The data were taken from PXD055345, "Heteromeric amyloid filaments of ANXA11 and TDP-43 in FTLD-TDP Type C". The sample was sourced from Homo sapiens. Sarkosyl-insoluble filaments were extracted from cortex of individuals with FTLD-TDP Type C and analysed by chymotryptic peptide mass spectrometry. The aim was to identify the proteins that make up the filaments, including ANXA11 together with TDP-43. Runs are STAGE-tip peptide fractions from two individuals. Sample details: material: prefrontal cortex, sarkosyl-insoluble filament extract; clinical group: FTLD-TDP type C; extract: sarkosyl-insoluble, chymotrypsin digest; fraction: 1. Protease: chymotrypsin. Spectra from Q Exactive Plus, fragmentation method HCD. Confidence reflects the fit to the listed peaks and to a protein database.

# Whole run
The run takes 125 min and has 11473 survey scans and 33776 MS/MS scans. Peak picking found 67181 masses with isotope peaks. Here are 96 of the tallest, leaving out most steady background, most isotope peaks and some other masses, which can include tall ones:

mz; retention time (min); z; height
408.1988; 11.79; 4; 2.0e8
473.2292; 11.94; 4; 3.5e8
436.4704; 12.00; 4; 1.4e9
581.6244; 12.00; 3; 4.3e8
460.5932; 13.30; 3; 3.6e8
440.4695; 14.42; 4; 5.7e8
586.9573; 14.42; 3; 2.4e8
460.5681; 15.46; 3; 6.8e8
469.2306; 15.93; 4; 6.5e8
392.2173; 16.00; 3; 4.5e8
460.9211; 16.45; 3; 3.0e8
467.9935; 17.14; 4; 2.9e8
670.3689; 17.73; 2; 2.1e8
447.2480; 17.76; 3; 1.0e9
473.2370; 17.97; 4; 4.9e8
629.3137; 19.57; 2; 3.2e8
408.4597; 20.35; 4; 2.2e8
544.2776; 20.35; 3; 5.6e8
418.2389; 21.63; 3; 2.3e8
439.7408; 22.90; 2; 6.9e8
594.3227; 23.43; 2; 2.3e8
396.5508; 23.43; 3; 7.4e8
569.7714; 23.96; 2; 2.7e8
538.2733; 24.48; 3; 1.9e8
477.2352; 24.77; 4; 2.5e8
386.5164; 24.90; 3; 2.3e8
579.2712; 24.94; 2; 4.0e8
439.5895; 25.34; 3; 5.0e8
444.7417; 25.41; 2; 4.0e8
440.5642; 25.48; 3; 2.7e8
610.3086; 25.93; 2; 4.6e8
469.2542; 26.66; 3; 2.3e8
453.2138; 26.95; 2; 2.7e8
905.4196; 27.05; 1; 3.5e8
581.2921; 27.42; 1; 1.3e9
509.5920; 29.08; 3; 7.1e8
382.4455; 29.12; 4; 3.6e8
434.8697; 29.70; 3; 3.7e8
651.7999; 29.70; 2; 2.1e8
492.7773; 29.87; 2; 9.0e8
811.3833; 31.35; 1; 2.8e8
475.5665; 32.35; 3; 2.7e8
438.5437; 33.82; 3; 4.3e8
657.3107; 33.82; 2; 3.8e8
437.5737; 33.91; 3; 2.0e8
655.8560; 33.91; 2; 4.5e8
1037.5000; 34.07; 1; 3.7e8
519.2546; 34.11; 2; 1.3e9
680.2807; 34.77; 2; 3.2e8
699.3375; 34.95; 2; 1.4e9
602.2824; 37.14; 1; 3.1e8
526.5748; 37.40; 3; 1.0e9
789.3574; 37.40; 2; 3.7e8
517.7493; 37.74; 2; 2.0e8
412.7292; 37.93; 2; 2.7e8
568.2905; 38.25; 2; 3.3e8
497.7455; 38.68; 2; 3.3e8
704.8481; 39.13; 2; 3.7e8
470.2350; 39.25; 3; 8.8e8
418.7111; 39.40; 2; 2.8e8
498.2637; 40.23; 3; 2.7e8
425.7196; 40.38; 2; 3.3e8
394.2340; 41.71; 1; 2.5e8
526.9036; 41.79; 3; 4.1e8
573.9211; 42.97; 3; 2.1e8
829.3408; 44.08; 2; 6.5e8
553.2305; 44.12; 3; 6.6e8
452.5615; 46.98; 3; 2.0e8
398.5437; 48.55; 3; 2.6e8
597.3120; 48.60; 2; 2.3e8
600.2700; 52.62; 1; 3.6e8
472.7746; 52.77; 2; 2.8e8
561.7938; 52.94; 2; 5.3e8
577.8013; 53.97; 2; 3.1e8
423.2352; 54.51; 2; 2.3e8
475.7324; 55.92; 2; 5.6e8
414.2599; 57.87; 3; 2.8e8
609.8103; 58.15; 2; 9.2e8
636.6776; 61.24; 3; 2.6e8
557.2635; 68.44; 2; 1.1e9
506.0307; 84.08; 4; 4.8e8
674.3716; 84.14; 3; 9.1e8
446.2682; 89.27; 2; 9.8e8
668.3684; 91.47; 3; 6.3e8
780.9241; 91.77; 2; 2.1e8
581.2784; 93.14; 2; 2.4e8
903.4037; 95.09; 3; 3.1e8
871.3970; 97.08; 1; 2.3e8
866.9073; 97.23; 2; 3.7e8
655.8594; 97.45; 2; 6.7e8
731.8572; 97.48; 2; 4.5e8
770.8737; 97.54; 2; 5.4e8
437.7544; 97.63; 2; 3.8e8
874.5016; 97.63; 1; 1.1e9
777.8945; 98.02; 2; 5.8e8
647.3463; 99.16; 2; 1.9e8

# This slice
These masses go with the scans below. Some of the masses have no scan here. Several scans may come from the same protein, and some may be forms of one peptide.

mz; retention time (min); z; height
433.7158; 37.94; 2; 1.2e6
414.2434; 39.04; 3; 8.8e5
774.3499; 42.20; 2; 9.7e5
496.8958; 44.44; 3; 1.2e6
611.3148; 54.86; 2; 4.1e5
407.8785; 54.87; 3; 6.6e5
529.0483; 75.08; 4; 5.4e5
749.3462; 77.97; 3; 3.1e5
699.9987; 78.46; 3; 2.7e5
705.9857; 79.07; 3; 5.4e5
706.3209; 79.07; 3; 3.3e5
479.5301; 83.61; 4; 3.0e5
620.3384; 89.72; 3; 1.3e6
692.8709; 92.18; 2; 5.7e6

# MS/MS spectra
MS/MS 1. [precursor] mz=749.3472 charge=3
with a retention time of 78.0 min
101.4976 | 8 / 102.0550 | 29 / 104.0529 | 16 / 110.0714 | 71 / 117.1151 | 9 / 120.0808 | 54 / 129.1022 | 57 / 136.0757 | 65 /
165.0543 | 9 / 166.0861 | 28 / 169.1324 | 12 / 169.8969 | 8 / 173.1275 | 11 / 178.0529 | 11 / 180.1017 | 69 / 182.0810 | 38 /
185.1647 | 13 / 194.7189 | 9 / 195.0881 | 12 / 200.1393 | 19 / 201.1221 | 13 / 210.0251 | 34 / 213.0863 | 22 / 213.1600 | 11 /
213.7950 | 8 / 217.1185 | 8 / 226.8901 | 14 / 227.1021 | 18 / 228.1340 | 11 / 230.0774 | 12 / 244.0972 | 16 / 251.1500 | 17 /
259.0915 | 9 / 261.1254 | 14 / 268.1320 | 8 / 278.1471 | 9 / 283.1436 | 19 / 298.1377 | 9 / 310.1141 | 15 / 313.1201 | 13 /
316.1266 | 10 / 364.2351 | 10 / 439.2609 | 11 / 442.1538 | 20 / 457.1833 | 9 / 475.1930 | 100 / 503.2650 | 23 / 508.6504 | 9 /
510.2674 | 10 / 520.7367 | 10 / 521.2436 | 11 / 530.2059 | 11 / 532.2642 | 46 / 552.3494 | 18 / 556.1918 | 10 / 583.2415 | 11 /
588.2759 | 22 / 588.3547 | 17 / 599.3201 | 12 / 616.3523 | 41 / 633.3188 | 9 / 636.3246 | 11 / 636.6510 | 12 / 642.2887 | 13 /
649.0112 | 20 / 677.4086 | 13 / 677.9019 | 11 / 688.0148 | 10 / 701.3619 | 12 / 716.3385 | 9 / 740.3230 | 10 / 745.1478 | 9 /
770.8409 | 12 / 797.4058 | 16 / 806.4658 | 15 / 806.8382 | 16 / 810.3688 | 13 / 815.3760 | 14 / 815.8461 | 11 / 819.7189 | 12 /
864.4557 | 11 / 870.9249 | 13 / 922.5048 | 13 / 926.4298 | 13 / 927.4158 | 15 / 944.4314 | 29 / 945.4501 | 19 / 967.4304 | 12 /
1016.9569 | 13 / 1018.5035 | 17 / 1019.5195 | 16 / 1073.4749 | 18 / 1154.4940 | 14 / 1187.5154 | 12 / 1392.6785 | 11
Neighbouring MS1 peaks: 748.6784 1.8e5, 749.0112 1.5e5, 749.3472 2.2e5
Fragment ions:
166.0861  y1
475.1930  y4
588.2759  y5
701.3619  y6
944.4314  y8
1073.4749  y9
1187.5154  y10
261.1254  b2
503.2650  b4
616.3523  b5
457.1833  y4-H2O
797.4058  y7-H2O
926.4298  y8-H2O
927.4158  y8-NH3
552.3494  b5-CH4SO
599.3201  b5-NH3
520.7367  b9-NH3++
1154.4940  b10-NH3
642.2887  b11-NH3++
945.4501  b16-NH3++
588.3547  a5
310.1141  internal HGD
364.2351  internal LIH
442.1538  internal PDND
102.0550  imm. E
104.0529  imm. M
110.0714  imm. H
120.0808  imm. F
Matches:
  LM[+15.9949]KNLPDNDNEENLIHGDF picked at isotope +2	98%
From: Acyl-CoA dehydrogenase family member 11 (ACAD11, Q709F0)

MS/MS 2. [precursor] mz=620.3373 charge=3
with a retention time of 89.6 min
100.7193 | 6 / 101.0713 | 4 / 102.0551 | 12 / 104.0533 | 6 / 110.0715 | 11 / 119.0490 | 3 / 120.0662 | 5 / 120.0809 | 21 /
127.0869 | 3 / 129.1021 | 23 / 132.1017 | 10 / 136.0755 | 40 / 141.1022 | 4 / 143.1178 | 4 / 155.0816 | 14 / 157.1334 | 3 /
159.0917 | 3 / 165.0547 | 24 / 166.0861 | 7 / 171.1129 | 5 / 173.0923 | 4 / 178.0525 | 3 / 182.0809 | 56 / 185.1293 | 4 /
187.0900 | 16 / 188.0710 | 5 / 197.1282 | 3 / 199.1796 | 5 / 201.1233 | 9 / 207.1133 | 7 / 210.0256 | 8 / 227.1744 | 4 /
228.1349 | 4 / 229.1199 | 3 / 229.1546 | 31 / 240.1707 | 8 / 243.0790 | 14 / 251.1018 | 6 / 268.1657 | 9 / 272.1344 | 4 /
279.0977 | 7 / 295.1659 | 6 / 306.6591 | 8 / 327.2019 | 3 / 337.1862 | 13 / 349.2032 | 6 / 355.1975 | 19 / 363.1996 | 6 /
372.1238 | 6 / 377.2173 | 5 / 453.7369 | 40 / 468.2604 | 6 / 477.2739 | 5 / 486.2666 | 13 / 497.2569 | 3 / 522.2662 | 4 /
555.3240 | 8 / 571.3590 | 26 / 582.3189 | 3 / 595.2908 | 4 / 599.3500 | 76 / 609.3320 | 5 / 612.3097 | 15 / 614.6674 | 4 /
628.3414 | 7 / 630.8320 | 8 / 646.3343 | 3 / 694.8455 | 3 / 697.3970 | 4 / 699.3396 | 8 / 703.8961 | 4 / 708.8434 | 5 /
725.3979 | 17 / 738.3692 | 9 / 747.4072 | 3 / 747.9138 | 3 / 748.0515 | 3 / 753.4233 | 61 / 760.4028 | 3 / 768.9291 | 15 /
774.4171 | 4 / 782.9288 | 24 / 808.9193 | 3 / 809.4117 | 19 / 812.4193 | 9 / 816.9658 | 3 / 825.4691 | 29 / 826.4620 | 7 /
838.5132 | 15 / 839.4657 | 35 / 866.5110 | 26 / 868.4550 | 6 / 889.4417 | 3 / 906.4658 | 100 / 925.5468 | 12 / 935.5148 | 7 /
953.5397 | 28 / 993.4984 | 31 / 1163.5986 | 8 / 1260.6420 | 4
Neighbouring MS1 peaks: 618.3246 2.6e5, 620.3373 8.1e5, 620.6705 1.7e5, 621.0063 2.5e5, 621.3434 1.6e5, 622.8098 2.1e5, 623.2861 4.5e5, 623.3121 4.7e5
Fragment ions:
182.0809  y1
295.1659  y2
609.3320  y5
738.3692  y6
809.4117  y7
906.4658  y8
453.7369  y8++
993.4984  y9
497.2569  y9++
1163.5986  y11
630.8320  y12++
272.1344  b2
486.2666  b4
599.3500  b5
753.4233  b7
377.2173  b7++
866.5110  b8
953.5397  b9
477.2739  b9++
703.8961  b13++
747.4072  b14++
782.9288  b15++
839.4657  b16++
889.4417  y8-NH3
468.2604  b4-H2O
582.3189  b5-NH3
774.4171  b15-NH3++
571.3590  a5
838.5132  a8
925.5468  a9
614.6674  parent-NH3+++
127.0869  internal PG-CO
143.1178  internal GL-CO
155.0816  internal PG
157.1334  internal AI-CO
171.1129  internal GL
185.1293  internal AI
201.1233  internal LS
229.1199  internal DL
268.1657  internal IPG
355.1975  internal PGLS
612.3097  internal PAERSA
102.0551  imm. E
136.0755  imm. Y
747.9138  b14++ M+1
Matches:
  RDLTIPGLSPAERSAIY	99%
From: Acyl-CoA dehydrogenase family member 11 (ACAD11, Q709F0)

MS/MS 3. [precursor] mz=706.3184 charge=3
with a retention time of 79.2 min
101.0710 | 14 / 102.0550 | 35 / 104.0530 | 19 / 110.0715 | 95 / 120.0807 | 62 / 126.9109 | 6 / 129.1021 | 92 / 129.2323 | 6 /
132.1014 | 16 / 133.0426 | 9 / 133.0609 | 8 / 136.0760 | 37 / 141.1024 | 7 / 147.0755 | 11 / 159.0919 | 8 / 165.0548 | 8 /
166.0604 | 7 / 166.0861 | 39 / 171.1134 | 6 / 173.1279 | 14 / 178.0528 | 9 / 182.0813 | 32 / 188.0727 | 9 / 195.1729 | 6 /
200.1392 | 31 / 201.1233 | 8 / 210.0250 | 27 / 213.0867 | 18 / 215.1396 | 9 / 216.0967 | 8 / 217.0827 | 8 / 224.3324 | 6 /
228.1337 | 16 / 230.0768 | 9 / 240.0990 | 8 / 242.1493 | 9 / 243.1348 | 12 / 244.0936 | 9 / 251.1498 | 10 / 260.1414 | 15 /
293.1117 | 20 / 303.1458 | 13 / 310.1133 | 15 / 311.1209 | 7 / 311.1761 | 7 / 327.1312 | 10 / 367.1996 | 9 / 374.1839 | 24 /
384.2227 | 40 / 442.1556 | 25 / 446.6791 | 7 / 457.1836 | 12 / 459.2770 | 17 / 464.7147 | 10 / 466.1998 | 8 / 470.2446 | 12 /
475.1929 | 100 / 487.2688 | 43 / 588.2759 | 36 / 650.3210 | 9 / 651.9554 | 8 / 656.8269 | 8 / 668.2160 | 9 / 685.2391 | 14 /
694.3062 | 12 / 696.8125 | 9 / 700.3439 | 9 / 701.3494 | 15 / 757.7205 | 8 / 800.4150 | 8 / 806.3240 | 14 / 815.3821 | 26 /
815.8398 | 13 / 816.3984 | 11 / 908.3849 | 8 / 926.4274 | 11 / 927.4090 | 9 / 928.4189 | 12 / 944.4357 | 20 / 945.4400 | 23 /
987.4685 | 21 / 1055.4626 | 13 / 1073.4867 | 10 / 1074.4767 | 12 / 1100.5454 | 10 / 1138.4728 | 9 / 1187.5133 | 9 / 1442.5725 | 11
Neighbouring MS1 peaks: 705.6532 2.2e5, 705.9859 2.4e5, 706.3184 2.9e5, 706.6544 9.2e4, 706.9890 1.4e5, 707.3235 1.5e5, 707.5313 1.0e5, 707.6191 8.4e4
Fragment ions:
166.0861  y1
475.1929  y4
588.2759  y5
944.4357  y8
1073.4867  y9
260.1414  b2
374.1839  b3
487.2688  b4
928.4189  b8
464.7147  b8++
457.1836  y4-H2O
926.4274  y8-H2O
927.4090  y8-NH3
1055.4626  y9-H2O
806.3240  y14-NH3++
470.2446  b4-NH3
459.2770  a4
310.1133  internal HGD
327.1312  internal PDN
442.1556  internal PDND
685.2391  internal PDNDNE
102.0550  imm. E
104.0530  imm. M
110.0715  imm. H
120.0807  imm. F
945.4400  y8 M+1
Matches:
  MKNLPDNDNEENLIHGDF picked at isotope +2	80%
  MKNLPDNDNEEN[+0.9840]LIHGDF picked at isotope +1	10%
  MKNLPDNDN[+0.9840]EENLIHGDF picked at isotope +1	5%
The extra dalton could be deamidation or an isotope peak.
From: Acyl-CoA dehydrogenase family member 11 (ACAD11, Q709F0)

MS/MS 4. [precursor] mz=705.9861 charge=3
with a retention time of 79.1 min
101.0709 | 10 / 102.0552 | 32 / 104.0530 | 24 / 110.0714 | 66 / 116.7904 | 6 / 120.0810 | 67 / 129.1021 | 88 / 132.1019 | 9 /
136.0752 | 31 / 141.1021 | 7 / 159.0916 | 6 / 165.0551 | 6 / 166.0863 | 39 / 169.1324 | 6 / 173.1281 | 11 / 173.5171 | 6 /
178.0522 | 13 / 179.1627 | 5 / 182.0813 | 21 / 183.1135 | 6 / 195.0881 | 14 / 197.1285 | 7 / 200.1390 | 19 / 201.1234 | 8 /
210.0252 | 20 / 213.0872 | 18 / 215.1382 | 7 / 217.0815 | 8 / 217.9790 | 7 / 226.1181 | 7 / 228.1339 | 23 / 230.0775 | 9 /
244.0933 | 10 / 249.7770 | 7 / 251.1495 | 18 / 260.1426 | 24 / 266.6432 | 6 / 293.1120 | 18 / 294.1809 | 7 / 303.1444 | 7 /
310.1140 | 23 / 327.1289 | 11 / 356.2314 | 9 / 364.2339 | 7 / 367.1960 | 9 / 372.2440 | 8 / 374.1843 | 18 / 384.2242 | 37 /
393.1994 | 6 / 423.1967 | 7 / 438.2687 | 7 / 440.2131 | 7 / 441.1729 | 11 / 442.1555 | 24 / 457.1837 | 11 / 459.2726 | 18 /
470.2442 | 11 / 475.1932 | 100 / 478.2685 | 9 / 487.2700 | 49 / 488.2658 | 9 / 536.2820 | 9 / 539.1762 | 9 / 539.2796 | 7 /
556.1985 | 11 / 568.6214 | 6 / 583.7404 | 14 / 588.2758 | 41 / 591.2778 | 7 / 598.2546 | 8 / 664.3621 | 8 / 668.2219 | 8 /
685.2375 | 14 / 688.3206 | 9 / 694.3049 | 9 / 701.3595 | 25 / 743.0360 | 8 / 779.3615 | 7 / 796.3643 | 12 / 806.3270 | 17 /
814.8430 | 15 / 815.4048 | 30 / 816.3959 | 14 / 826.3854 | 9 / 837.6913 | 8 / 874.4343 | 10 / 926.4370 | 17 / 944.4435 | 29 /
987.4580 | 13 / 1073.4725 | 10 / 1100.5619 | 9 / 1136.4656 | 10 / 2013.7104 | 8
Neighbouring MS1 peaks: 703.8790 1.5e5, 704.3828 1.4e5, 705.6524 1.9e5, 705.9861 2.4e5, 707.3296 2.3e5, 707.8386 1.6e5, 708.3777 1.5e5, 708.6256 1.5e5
Fragment ions:
166.0863  y1
475.1932  y4
588.2758  y5
701.3595  y6
815.4048  y7
944.4435  y8
814.8430  y14++
260.1426  b2
374.1843  b3
487.2700  b4
457.1837  y4-H2O
926.4370  y8-H2O
806.3270  y14-NH3++
470.2442  b4-NH3
796.3643  b7-NH3
459.2726  a4
195.0881  internal HG
200.1390  internal NL-CO
213.0872  internal PD
228.1339  internal NL
230.0775  internal DN
244.0933  internal NE
251.1495  internal IH
310.1140  internal HGD
327.1289  internal PDN
356.2314  internal KNL
364.2339  internal LIH
423.1967  internal IHGD
440.2131  internal NLPD
442.1555  internal PDND
556.1985  internal PDNDN
685.2375  internal PDNDNE
102.0552  imm. E
104.0530  imm. M
110.0714  imm. H
120.0810  imm. F
Matches:
  MKNLPDNDNEENLIHGDF picked at isotope +1	99%
From: Acyl-CoA dehydrogenase family member 11 (ACAD11, Q709F0)

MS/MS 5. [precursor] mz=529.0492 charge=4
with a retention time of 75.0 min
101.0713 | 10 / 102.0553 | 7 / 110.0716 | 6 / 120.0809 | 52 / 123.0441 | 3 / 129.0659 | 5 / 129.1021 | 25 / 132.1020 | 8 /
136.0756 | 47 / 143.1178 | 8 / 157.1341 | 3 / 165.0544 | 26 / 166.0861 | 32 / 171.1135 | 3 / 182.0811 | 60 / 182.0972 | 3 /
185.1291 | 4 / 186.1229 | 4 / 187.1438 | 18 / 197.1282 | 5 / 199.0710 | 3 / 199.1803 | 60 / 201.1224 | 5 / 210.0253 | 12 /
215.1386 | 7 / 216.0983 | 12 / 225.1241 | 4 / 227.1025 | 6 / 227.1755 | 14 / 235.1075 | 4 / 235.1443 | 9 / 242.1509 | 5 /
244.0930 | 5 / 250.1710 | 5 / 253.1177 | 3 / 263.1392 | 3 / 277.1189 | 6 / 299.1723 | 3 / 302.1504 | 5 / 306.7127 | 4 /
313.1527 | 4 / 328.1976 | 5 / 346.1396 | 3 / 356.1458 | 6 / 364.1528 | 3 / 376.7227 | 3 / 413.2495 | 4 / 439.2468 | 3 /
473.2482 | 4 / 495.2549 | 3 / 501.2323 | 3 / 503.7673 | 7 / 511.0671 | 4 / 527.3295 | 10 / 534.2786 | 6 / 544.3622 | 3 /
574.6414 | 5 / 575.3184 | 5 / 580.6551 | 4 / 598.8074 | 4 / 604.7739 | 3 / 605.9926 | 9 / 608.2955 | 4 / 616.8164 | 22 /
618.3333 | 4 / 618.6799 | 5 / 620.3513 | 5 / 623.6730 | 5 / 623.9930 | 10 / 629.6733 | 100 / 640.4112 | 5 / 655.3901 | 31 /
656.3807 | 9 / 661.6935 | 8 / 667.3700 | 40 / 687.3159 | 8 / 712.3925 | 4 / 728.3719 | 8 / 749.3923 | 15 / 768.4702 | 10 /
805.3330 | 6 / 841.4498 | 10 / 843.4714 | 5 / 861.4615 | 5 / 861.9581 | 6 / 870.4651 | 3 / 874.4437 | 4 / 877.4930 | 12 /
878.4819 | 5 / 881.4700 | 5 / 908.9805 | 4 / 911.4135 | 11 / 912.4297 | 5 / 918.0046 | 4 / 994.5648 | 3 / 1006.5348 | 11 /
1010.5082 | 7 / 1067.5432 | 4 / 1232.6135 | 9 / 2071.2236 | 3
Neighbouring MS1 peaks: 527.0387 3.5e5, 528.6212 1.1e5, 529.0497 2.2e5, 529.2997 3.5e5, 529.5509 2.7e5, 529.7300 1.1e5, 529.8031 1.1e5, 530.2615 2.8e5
Fragment ions:
166.0861  y1
620.3513  y5
749.3923  y6
877.4930  y7
439.2468  y7++
1006.5348  y8
503.7673  y8++
1232.6135  y10
616.8164  y10++
605.9926  y15+++
629.6733  y16+++
667.3700  y17+++
227.1755  b2
640.4112  b6
277.1189  y2-NH3
495.2549  y8-NH3++
608.2955  y10-NH3++
728.3719  y12-H2O++
199.1803  a2
143.1178  internal AV-CO
157.1341  internal LA-CO
171.1135  internal AV
185.1291  internal LA
201.1224  internal SI
227.1025  internal PE
242.1509  internal IQ
299.1723  internal IGQ
356.1458  internal PEE
527.3295  internal KERI
101.0713  imm. Q
102.0553  imm. E
120.0809  imm. F
Matches:
  LLAVRSIQPEEKERIGQF	99%
From: L-aminoadipate-semialdehyde dehydrogenase-phosphopantetheinyl transferase (AASDHPPT, Q9NRN7)

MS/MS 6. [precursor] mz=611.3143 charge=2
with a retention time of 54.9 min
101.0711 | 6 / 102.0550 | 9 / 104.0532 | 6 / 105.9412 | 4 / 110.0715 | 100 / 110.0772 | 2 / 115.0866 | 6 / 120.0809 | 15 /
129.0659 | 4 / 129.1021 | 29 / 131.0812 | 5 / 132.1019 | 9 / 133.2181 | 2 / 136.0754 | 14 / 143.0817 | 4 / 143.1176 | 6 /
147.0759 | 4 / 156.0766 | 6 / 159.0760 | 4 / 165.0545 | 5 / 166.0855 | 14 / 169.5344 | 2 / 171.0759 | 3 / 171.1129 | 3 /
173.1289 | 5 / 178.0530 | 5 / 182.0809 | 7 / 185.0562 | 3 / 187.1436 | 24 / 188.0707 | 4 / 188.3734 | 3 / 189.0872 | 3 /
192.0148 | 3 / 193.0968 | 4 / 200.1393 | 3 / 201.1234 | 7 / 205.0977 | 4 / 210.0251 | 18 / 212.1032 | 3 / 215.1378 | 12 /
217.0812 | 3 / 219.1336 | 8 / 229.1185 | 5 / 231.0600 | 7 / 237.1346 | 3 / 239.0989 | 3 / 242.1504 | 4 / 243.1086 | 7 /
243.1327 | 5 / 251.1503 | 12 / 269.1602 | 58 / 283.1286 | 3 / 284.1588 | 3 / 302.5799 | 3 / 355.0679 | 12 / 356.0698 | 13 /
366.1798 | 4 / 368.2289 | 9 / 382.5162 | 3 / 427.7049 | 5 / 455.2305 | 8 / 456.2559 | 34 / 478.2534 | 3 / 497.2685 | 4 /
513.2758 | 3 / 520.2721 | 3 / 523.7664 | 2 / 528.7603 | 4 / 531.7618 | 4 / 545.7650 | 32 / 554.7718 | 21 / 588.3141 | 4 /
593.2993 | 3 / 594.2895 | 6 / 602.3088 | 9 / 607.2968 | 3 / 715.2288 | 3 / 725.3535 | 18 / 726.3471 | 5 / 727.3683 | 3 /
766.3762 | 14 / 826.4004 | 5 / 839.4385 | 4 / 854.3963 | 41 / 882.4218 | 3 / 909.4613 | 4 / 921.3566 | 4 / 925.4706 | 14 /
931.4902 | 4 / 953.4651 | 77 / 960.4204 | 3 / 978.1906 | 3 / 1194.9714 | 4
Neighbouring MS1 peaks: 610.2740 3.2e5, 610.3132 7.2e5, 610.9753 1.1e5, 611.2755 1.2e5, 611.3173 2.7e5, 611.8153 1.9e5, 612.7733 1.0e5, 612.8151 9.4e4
Fragment ions:
132.1019  y1
269.1602  y2
368.2289  y3
497.2685  y4
766.3762  y7
456.2559  b4
513.2758  b5
725.3535  b7
854.3963  b8
427.7049  b8++
953.4651  b9
545.7650  b10++
251.1503  y2-H2O
594.2895  y5-H2O
593.2993  b6-NH3
826.4004  a8
925.4706  a9
602.3088  parent-H2O++
201.1234  internal EV-CO
229.1185  internal EV
237.1346  internal VH
102.0550  imm. E
110.0715  imm. H
Matches:
  RLADGPDEVHL	99%
From: Acyl-CoA dehydrogenase family member 11 (ACAD11, Q709F0)

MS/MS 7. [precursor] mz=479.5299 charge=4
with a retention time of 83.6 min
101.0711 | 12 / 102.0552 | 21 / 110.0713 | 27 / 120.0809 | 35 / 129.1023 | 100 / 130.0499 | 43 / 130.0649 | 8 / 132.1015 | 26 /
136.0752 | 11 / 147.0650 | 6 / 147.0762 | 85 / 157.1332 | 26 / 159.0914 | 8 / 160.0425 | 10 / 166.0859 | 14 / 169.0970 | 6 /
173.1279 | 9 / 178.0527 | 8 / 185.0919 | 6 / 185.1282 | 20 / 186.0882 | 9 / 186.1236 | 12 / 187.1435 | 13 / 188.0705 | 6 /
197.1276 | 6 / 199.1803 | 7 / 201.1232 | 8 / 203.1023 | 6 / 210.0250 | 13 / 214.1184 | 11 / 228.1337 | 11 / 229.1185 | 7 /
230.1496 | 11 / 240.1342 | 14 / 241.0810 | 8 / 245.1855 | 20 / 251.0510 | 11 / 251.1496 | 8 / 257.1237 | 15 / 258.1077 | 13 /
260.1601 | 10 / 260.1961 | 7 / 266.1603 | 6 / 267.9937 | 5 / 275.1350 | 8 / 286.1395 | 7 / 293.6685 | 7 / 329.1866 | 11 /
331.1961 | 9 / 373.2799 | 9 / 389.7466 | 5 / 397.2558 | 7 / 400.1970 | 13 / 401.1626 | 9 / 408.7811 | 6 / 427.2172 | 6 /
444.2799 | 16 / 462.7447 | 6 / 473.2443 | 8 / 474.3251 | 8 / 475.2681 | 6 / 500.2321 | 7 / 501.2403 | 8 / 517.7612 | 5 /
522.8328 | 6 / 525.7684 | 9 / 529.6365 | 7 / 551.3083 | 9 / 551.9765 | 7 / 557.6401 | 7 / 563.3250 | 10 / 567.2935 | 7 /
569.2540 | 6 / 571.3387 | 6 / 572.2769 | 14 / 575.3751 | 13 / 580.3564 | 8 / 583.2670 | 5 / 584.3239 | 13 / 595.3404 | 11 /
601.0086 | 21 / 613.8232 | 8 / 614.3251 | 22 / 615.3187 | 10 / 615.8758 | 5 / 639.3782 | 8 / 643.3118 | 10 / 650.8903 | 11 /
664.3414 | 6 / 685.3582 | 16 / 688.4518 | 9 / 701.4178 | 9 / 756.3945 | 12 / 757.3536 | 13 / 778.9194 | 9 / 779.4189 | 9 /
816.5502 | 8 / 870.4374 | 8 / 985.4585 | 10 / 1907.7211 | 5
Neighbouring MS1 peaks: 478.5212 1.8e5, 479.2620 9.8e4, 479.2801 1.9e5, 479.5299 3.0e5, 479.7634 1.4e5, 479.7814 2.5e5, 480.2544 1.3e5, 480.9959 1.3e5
Fragment ions:
132.1015  y1
245.1855  y2
373.2799  y3
187.1435  y3++
474.3251  y4
575.3751  y5
688.4518  y6
816.5502  y7
408.7811  y7++
522.8328  y9++
650.8903  y12++
601.0086  y16+++
228.1337  b2
614.3251  b5
685.3582  b6
756.3945  b7
870.4374  b8
613.8232  b11++
571.3387  y10-NH3++
427.2172  b8-NH3++
102.0552  imm. E
Matches:
  LNRTEAANVEKITTKLL picked at isotope +1	99%
From: Regulator of nonsense transcripts 1 (UPF1, Q92900)

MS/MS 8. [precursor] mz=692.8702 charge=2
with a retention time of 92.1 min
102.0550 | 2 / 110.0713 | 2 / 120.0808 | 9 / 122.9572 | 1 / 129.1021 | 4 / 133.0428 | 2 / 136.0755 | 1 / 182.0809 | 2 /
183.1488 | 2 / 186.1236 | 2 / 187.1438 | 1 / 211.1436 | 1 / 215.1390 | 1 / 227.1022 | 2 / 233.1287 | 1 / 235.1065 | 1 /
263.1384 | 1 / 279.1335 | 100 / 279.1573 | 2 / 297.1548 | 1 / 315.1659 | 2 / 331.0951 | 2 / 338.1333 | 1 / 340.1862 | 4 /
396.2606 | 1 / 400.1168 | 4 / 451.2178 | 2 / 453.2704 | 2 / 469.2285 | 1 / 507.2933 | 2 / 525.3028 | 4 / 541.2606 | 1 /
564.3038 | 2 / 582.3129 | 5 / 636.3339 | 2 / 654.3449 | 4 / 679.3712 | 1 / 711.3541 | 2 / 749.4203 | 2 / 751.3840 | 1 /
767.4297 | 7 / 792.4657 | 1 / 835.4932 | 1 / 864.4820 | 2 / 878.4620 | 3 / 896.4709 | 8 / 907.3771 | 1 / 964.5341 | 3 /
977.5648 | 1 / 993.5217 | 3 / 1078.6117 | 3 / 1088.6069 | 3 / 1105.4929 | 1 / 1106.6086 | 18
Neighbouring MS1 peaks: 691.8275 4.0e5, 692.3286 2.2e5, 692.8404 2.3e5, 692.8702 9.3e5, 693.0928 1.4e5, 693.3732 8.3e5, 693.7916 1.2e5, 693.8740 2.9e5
Fragment ions:
182.0809  y1
279.1335  y2
186.1236  b2
315.1659  b3
541.2606  b5
654.3449  b6
767.4297  b7
896.4709  b8
993.5217  b9
1106.6086  b10
297.1548  b3-H2O
636.3339  b6-H2O
749.4203  b7-H2O
878.4620  b8-H2O
1088.6069  b10-H2O
1078.6117  a10
183.1488  internal PI-CO
211.1436  internal PI
227.1022  internal EP
340.1862  internal PEL
453.2704  internal PELL
469.2285  internal EPEL
582.3129  internal PELLE
102.0550  imm. E
136.0755  imm. Y
Matches:
  GKEPELLEPIPY	99%
From: Large ribosomal subunit protein eL21 (RPL21, P46778)

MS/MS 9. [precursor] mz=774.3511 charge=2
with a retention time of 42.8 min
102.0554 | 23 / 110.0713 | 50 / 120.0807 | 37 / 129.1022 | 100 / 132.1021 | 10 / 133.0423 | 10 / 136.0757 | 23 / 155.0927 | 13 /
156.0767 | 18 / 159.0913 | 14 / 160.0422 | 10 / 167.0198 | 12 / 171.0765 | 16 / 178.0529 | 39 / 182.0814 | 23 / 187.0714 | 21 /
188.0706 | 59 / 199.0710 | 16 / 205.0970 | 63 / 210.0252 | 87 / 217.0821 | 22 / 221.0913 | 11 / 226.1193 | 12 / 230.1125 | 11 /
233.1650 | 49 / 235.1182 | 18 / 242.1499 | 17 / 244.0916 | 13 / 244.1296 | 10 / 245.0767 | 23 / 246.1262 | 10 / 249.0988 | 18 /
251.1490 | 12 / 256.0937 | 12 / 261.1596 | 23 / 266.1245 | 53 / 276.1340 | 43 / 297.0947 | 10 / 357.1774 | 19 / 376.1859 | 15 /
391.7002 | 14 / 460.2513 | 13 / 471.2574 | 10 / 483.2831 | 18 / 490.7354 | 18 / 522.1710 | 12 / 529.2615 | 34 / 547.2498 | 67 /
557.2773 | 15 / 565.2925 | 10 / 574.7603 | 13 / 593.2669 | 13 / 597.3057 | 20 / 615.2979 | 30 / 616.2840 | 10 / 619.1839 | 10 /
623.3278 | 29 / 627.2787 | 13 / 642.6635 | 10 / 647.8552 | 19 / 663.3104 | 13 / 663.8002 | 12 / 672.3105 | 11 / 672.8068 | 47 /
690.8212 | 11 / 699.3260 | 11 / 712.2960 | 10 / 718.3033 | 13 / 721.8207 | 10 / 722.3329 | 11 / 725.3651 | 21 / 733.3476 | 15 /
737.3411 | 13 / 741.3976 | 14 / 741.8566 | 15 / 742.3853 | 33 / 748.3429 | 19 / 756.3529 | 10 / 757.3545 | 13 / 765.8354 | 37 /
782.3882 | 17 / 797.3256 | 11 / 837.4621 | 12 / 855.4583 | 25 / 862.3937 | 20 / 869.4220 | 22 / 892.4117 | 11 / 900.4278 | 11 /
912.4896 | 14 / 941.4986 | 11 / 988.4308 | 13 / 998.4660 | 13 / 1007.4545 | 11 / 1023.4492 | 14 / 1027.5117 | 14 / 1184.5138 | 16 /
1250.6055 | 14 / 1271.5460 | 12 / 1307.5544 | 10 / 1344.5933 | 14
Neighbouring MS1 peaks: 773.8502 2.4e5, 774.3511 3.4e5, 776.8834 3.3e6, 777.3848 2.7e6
Fragment ions:
205.0970  y1
276.1340  y2
266.1245  b2
557.2773  b5
725.3651  b7
782.3882  b8
391.7002  b8++
869.4220  b9
998.4660  b10
1184.5138  b12
1271.5460  b13
249.0988  b2-NH3
490.7354  b10-H2O++
627.2787  b13-H2O++
102.0554  imm. E
110.0713  imm. H
159.0913  imm. W
Matches:
  HQPPPPAGSEEGSAW picked at isotope +1	99%
From: Mid1-interacting protein 1 (MID1IP1, Q9NPA3)

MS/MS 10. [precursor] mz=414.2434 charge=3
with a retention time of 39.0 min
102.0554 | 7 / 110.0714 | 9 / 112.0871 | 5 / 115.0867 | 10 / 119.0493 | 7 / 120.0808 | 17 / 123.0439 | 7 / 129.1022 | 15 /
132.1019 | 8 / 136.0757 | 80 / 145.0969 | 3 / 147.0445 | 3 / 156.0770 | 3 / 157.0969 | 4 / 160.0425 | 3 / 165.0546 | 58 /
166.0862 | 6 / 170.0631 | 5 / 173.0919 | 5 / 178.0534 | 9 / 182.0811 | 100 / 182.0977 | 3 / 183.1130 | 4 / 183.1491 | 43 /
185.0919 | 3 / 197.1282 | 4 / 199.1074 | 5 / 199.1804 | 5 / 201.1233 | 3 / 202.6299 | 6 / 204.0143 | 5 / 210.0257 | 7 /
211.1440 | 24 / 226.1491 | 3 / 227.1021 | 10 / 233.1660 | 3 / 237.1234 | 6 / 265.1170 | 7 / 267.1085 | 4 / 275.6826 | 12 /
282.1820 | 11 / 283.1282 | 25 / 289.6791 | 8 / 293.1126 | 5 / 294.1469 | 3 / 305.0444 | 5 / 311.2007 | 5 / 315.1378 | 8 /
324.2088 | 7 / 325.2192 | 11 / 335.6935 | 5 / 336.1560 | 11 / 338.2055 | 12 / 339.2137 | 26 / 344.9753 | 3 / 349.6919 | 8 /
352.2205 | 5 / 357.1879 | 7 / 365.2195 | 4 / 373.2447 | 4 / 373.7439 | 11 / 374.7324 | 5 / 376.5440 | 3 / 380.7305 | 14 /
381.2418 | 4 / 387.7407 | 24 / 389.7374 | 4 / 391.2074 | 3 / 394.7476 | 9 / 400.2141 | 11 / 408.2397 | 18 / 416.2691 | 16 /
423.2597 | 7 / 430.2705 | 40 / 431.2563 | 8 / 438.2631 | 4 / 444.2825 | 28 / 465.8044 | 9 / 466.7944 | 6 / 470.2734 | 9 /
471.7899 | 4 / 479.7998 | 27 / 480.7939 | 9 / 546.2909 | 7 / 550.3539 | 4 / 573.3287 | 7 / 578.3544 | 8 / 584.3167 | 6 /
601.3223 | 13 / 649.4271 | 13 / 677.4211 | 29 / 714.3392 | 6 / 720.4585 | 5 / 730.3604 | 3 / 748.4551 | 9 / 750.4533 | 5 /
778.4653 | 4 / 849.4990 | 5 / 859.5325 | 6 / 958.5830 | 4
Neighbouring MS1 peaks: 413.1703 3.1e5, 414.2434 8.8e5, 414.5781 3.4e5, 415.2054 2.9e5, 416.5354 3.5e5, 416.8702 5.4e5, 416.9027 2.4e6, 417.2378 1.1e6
Fragment ions:
182.0811  y1
283.1282  y2
578.3544  b5
289.6791  b5++
677.4211  b6
339.2137  b6++
387.7407  b7++
444.2825  b8++
479.7998  b9++
265.1170  y2-H2O
336.1560  y3-H2O
546.2909  y5-H2O
202.6299  b3-H2O++
550.3539  a5
649.4271  a6
408.2397  parent-H2O+++
282.1820  internal PLA
110.0714  imm. H
112.0871  imm. R-NH3
136.0757  imm. Y
Matches:
  RKHGVVPLATY	99%
From: Large ribosomal subunit protein eL21 (RPL21, P46778)

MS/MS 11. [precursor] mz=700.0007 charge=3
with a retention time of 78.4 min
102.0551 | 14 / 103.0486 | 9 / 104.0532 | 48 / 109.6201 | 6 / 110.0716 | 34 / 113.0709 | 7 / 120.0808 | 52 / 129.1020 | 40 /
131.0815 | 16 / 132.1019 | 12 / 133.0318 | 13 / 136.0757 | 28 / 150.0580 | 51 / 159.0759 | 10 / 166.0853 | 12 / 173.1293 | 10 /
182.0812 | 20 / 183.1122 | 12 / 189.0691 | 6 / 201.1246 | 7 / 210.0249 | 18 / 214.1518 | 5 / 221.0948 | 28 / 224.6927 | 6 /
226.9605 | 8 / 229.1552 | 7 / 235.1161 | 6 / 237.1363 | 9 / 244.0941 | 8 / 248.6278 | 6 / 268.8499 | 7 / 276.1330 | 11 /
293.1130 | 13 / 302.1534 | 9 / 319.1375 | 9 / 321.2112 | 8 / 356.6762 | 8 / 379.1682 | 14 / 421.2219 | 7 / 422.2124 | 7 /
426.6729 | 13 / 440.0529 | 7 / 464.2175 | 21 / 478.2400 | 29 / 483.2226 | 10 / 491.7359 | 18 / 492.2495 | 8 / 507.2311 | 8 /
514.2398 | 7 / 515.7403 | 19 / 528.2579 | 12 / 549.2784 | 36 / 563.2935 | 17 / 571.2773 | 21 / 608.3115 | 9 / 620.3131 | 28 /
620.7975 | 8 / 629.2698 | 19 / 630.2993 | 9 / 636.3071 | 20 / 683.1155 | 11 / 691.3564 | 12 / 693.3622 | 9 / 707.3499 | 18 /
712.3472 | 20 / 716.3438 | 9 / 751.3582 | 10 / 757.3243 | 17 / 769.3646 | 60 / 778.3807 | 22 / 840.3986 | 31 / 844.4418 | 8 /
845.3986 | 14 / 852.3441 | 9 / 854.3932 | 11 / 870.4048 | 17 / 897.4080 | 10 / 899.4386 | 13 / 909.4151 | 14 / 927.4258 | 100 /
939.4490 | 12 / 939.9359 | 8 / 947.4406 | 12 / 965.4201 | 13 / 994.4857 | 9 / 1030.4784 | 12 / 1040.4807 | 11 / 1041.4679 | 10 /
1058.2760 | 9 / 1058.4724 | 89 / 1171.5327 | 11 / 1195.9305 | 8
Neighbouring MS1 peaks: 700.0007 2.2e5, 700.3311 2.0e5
Fragment ions:
150.0580  y1
221.0948  y2
528.2579  y5
712.3472  y7
356.6762  y7++
769.3646  y8
840.3986  y9
276.1330  b2
514.2398  b4
629.2698  b5
757.3243  b6
379.1682  b6++
870.4048  b7
927.4258  b8
464.2175  b8++
1058.4724  b9
854.3932  b16++
939.4490  b18++
751.3582  y8-H2O
909.4151  b8-H2O
620.7975  b11-H2O++
845.3986  b16-H2O++
899.4386  a8
1030.4784  a9
131.0815  internal SA-CO
159.0759  internal SA
173.1293  internal IS-CO
183.1122  internal IS-H2O
189.0691  internal GM
201.1246  internal IS
237.1363  internal HV
244.0941  internal DQ
302.1534  internal IGM
563.2935  internal PSHVAA
104.0532  imm. M
110.0716  imm. H
120.0808  imm. F
Matches:
  FQTHDQIGMISAGPSHVAAM	99%
From: Regulator of nonsense transcripts 1 (UPF1, Q92900)

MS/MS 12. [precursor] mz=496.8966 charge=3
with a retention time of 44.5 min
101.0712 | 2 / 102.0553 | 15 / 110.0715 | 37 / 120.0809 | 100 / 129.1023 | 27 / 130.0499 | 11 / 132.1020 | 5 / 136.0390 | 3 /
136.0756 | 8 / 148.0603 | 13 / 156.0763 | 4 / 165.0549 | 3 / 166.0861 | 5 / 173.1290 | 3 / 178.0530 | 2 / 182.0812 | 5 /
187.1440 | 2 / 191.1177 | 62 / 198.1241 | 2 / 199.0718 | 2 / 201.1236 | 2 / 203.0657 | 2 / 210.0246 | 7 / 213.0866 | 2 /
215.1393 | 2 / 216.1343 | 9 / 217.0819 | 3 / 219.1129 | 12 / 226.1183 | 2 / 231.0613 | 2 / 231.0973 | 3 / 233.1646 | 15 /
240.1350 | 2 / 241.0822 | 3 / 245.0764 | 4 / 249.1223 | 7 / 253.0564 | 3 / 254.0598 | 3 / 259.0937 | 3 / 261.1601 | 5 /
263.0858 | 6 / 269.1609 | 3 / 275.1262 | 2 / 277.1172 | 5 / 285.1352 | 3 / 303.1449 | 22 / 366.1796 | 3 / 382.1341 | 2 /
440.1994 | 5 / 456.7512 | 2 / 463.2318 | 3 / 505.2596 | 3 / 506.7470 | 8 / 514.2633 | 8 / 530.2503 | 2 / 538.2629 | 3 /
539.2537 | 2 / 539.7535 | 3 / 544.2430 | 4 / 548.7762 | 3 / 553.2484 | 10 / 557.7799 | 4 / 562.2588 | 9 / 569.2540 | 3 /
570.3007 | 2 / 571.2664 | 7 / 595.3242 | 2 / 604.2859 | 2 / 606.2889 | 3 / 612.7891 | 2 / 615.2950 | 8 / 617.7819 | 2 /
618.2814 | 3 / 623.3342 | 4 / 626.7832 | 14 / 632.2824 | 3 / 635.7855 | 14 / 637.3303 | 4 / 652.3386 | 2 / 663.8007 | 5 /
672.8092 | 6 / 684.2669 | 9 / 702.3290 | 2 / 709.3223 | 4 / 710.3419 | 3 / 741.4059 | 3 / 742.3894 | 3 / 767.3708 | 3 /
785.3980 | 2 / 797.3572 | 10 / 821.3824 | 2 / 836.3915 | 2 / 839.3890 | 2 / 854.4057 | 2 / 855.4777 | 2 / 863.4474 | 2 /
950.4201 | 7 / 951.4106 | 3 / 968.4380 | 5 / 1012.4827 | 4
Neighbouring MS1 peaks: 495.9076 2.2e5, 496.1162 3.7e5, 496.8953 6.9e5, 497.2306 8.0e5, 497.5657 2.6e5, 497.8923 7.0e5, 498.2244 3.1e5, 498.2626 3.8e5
Fragment ions:
166.0861  y1
303.1449  y2
440.1994  y3
684.2669  y5
797.3572  y6
463.2318  y7++
1012.4827  y8
506.7470  y8++
571.2664  y9++
635.7855  y10++
709.3223  y11++
219.1129  b2
285.1352  y2-H2O
562.2588  y9-H2O++
626.7832  y10-H2O++
191.1177  a2
198.1241  internal SK-H2O
199.0718  internal ES-H2O
216.1343  internal SK
217.0819  internal ES
231.0973  internal EE-CO
241.0822  internal EE-H2O
245.0764  internal DE
249.1223  internal FE-CO
259.0937  internal EE
275.1262  internal HH
277.1172  internal FE
382.1341  internal DEH
102.0553  imm. E
110.0715  imm. H
120.0809  imm. F
Matches:
  AFEESKIDEHHF	99%
From: L-aminoadipate-semialdehyde dehydrogenase-phosphopantetheinyl transferase (AASDHPPT, Q9NRN7)

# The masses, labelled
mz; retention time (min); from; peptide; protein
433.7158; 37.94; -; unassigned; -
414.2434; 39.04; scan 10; RKHGVVPLATY; RPL21
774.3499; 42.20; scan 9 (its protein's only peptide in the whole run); HQPPPPAGSEEGSAW picked at isotope +1; MID1IP1 (rests on one peptide)
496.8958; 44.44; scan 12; AFEESKIDEHHF; AASDHPPT
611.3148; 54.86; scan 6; RLADGPDEVHL; ACAD11
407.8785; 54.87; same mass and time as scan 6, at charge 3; RLADGPDEVHL; ACAD11
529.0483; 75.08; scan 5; LLAVRSIQPEEKERIGQF; AASDHPPT
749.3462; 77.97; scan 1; LM[+15.9949]KNLPDNDNEENLIHGDF picked at isotope +2; ACAD11
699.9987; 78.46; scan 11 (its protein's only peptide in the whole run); FQTHDQIGMISAGPSHVAAM; UPF1 (rests on one peptide)
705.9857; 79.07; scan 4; MKNLPDNDNEENLIHGDF picked at isotope +1; ACAD11
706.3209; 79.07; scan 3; MKNLPDNDNEENLIHGDF picked at isotope +2 (uncertain); ACAD11
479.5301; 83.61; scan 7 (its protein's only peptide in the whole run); LNRTEAANVEKITTKLL picked at isotope +1; UPF1 (rests on one peptide)
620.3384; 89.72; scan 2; RDLTIPGLSPAERSAIY; ACAD11
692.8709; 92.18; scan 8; GKEPELLEPIPY; RPL21

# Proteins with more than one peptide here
- Scans 1, 2, 3, 4 and 6: 4 peptides of Acyl-CoA dehydrogenase family member 11 (ACAD11, Q709F0). These scans cover residues 130-146, 205-223 and 751-761 of its 780 residues.
- Scans 5 and 12: 2 peptides of L-aminoadipate-semialdehyde dehydrogenase-phosphopantetheinyl transferase (AASDHPPT, Q9NRN7). These scans cover residues 34-51 and 229-240 of its 309 residues.
- Scans 7 and 11: 2 peptides of Regulator of nonsense transcripts 1 (UPF1, Q92900). These scans cover residues 776-792 and 971-990 of its 1129 residues.
- Scans 8 and 10: 2 peptides of Large ribosomal subunit protein eL21 (RPL21, P46778). These scans cover residues 20-30 and 145-156 of its 160 residues.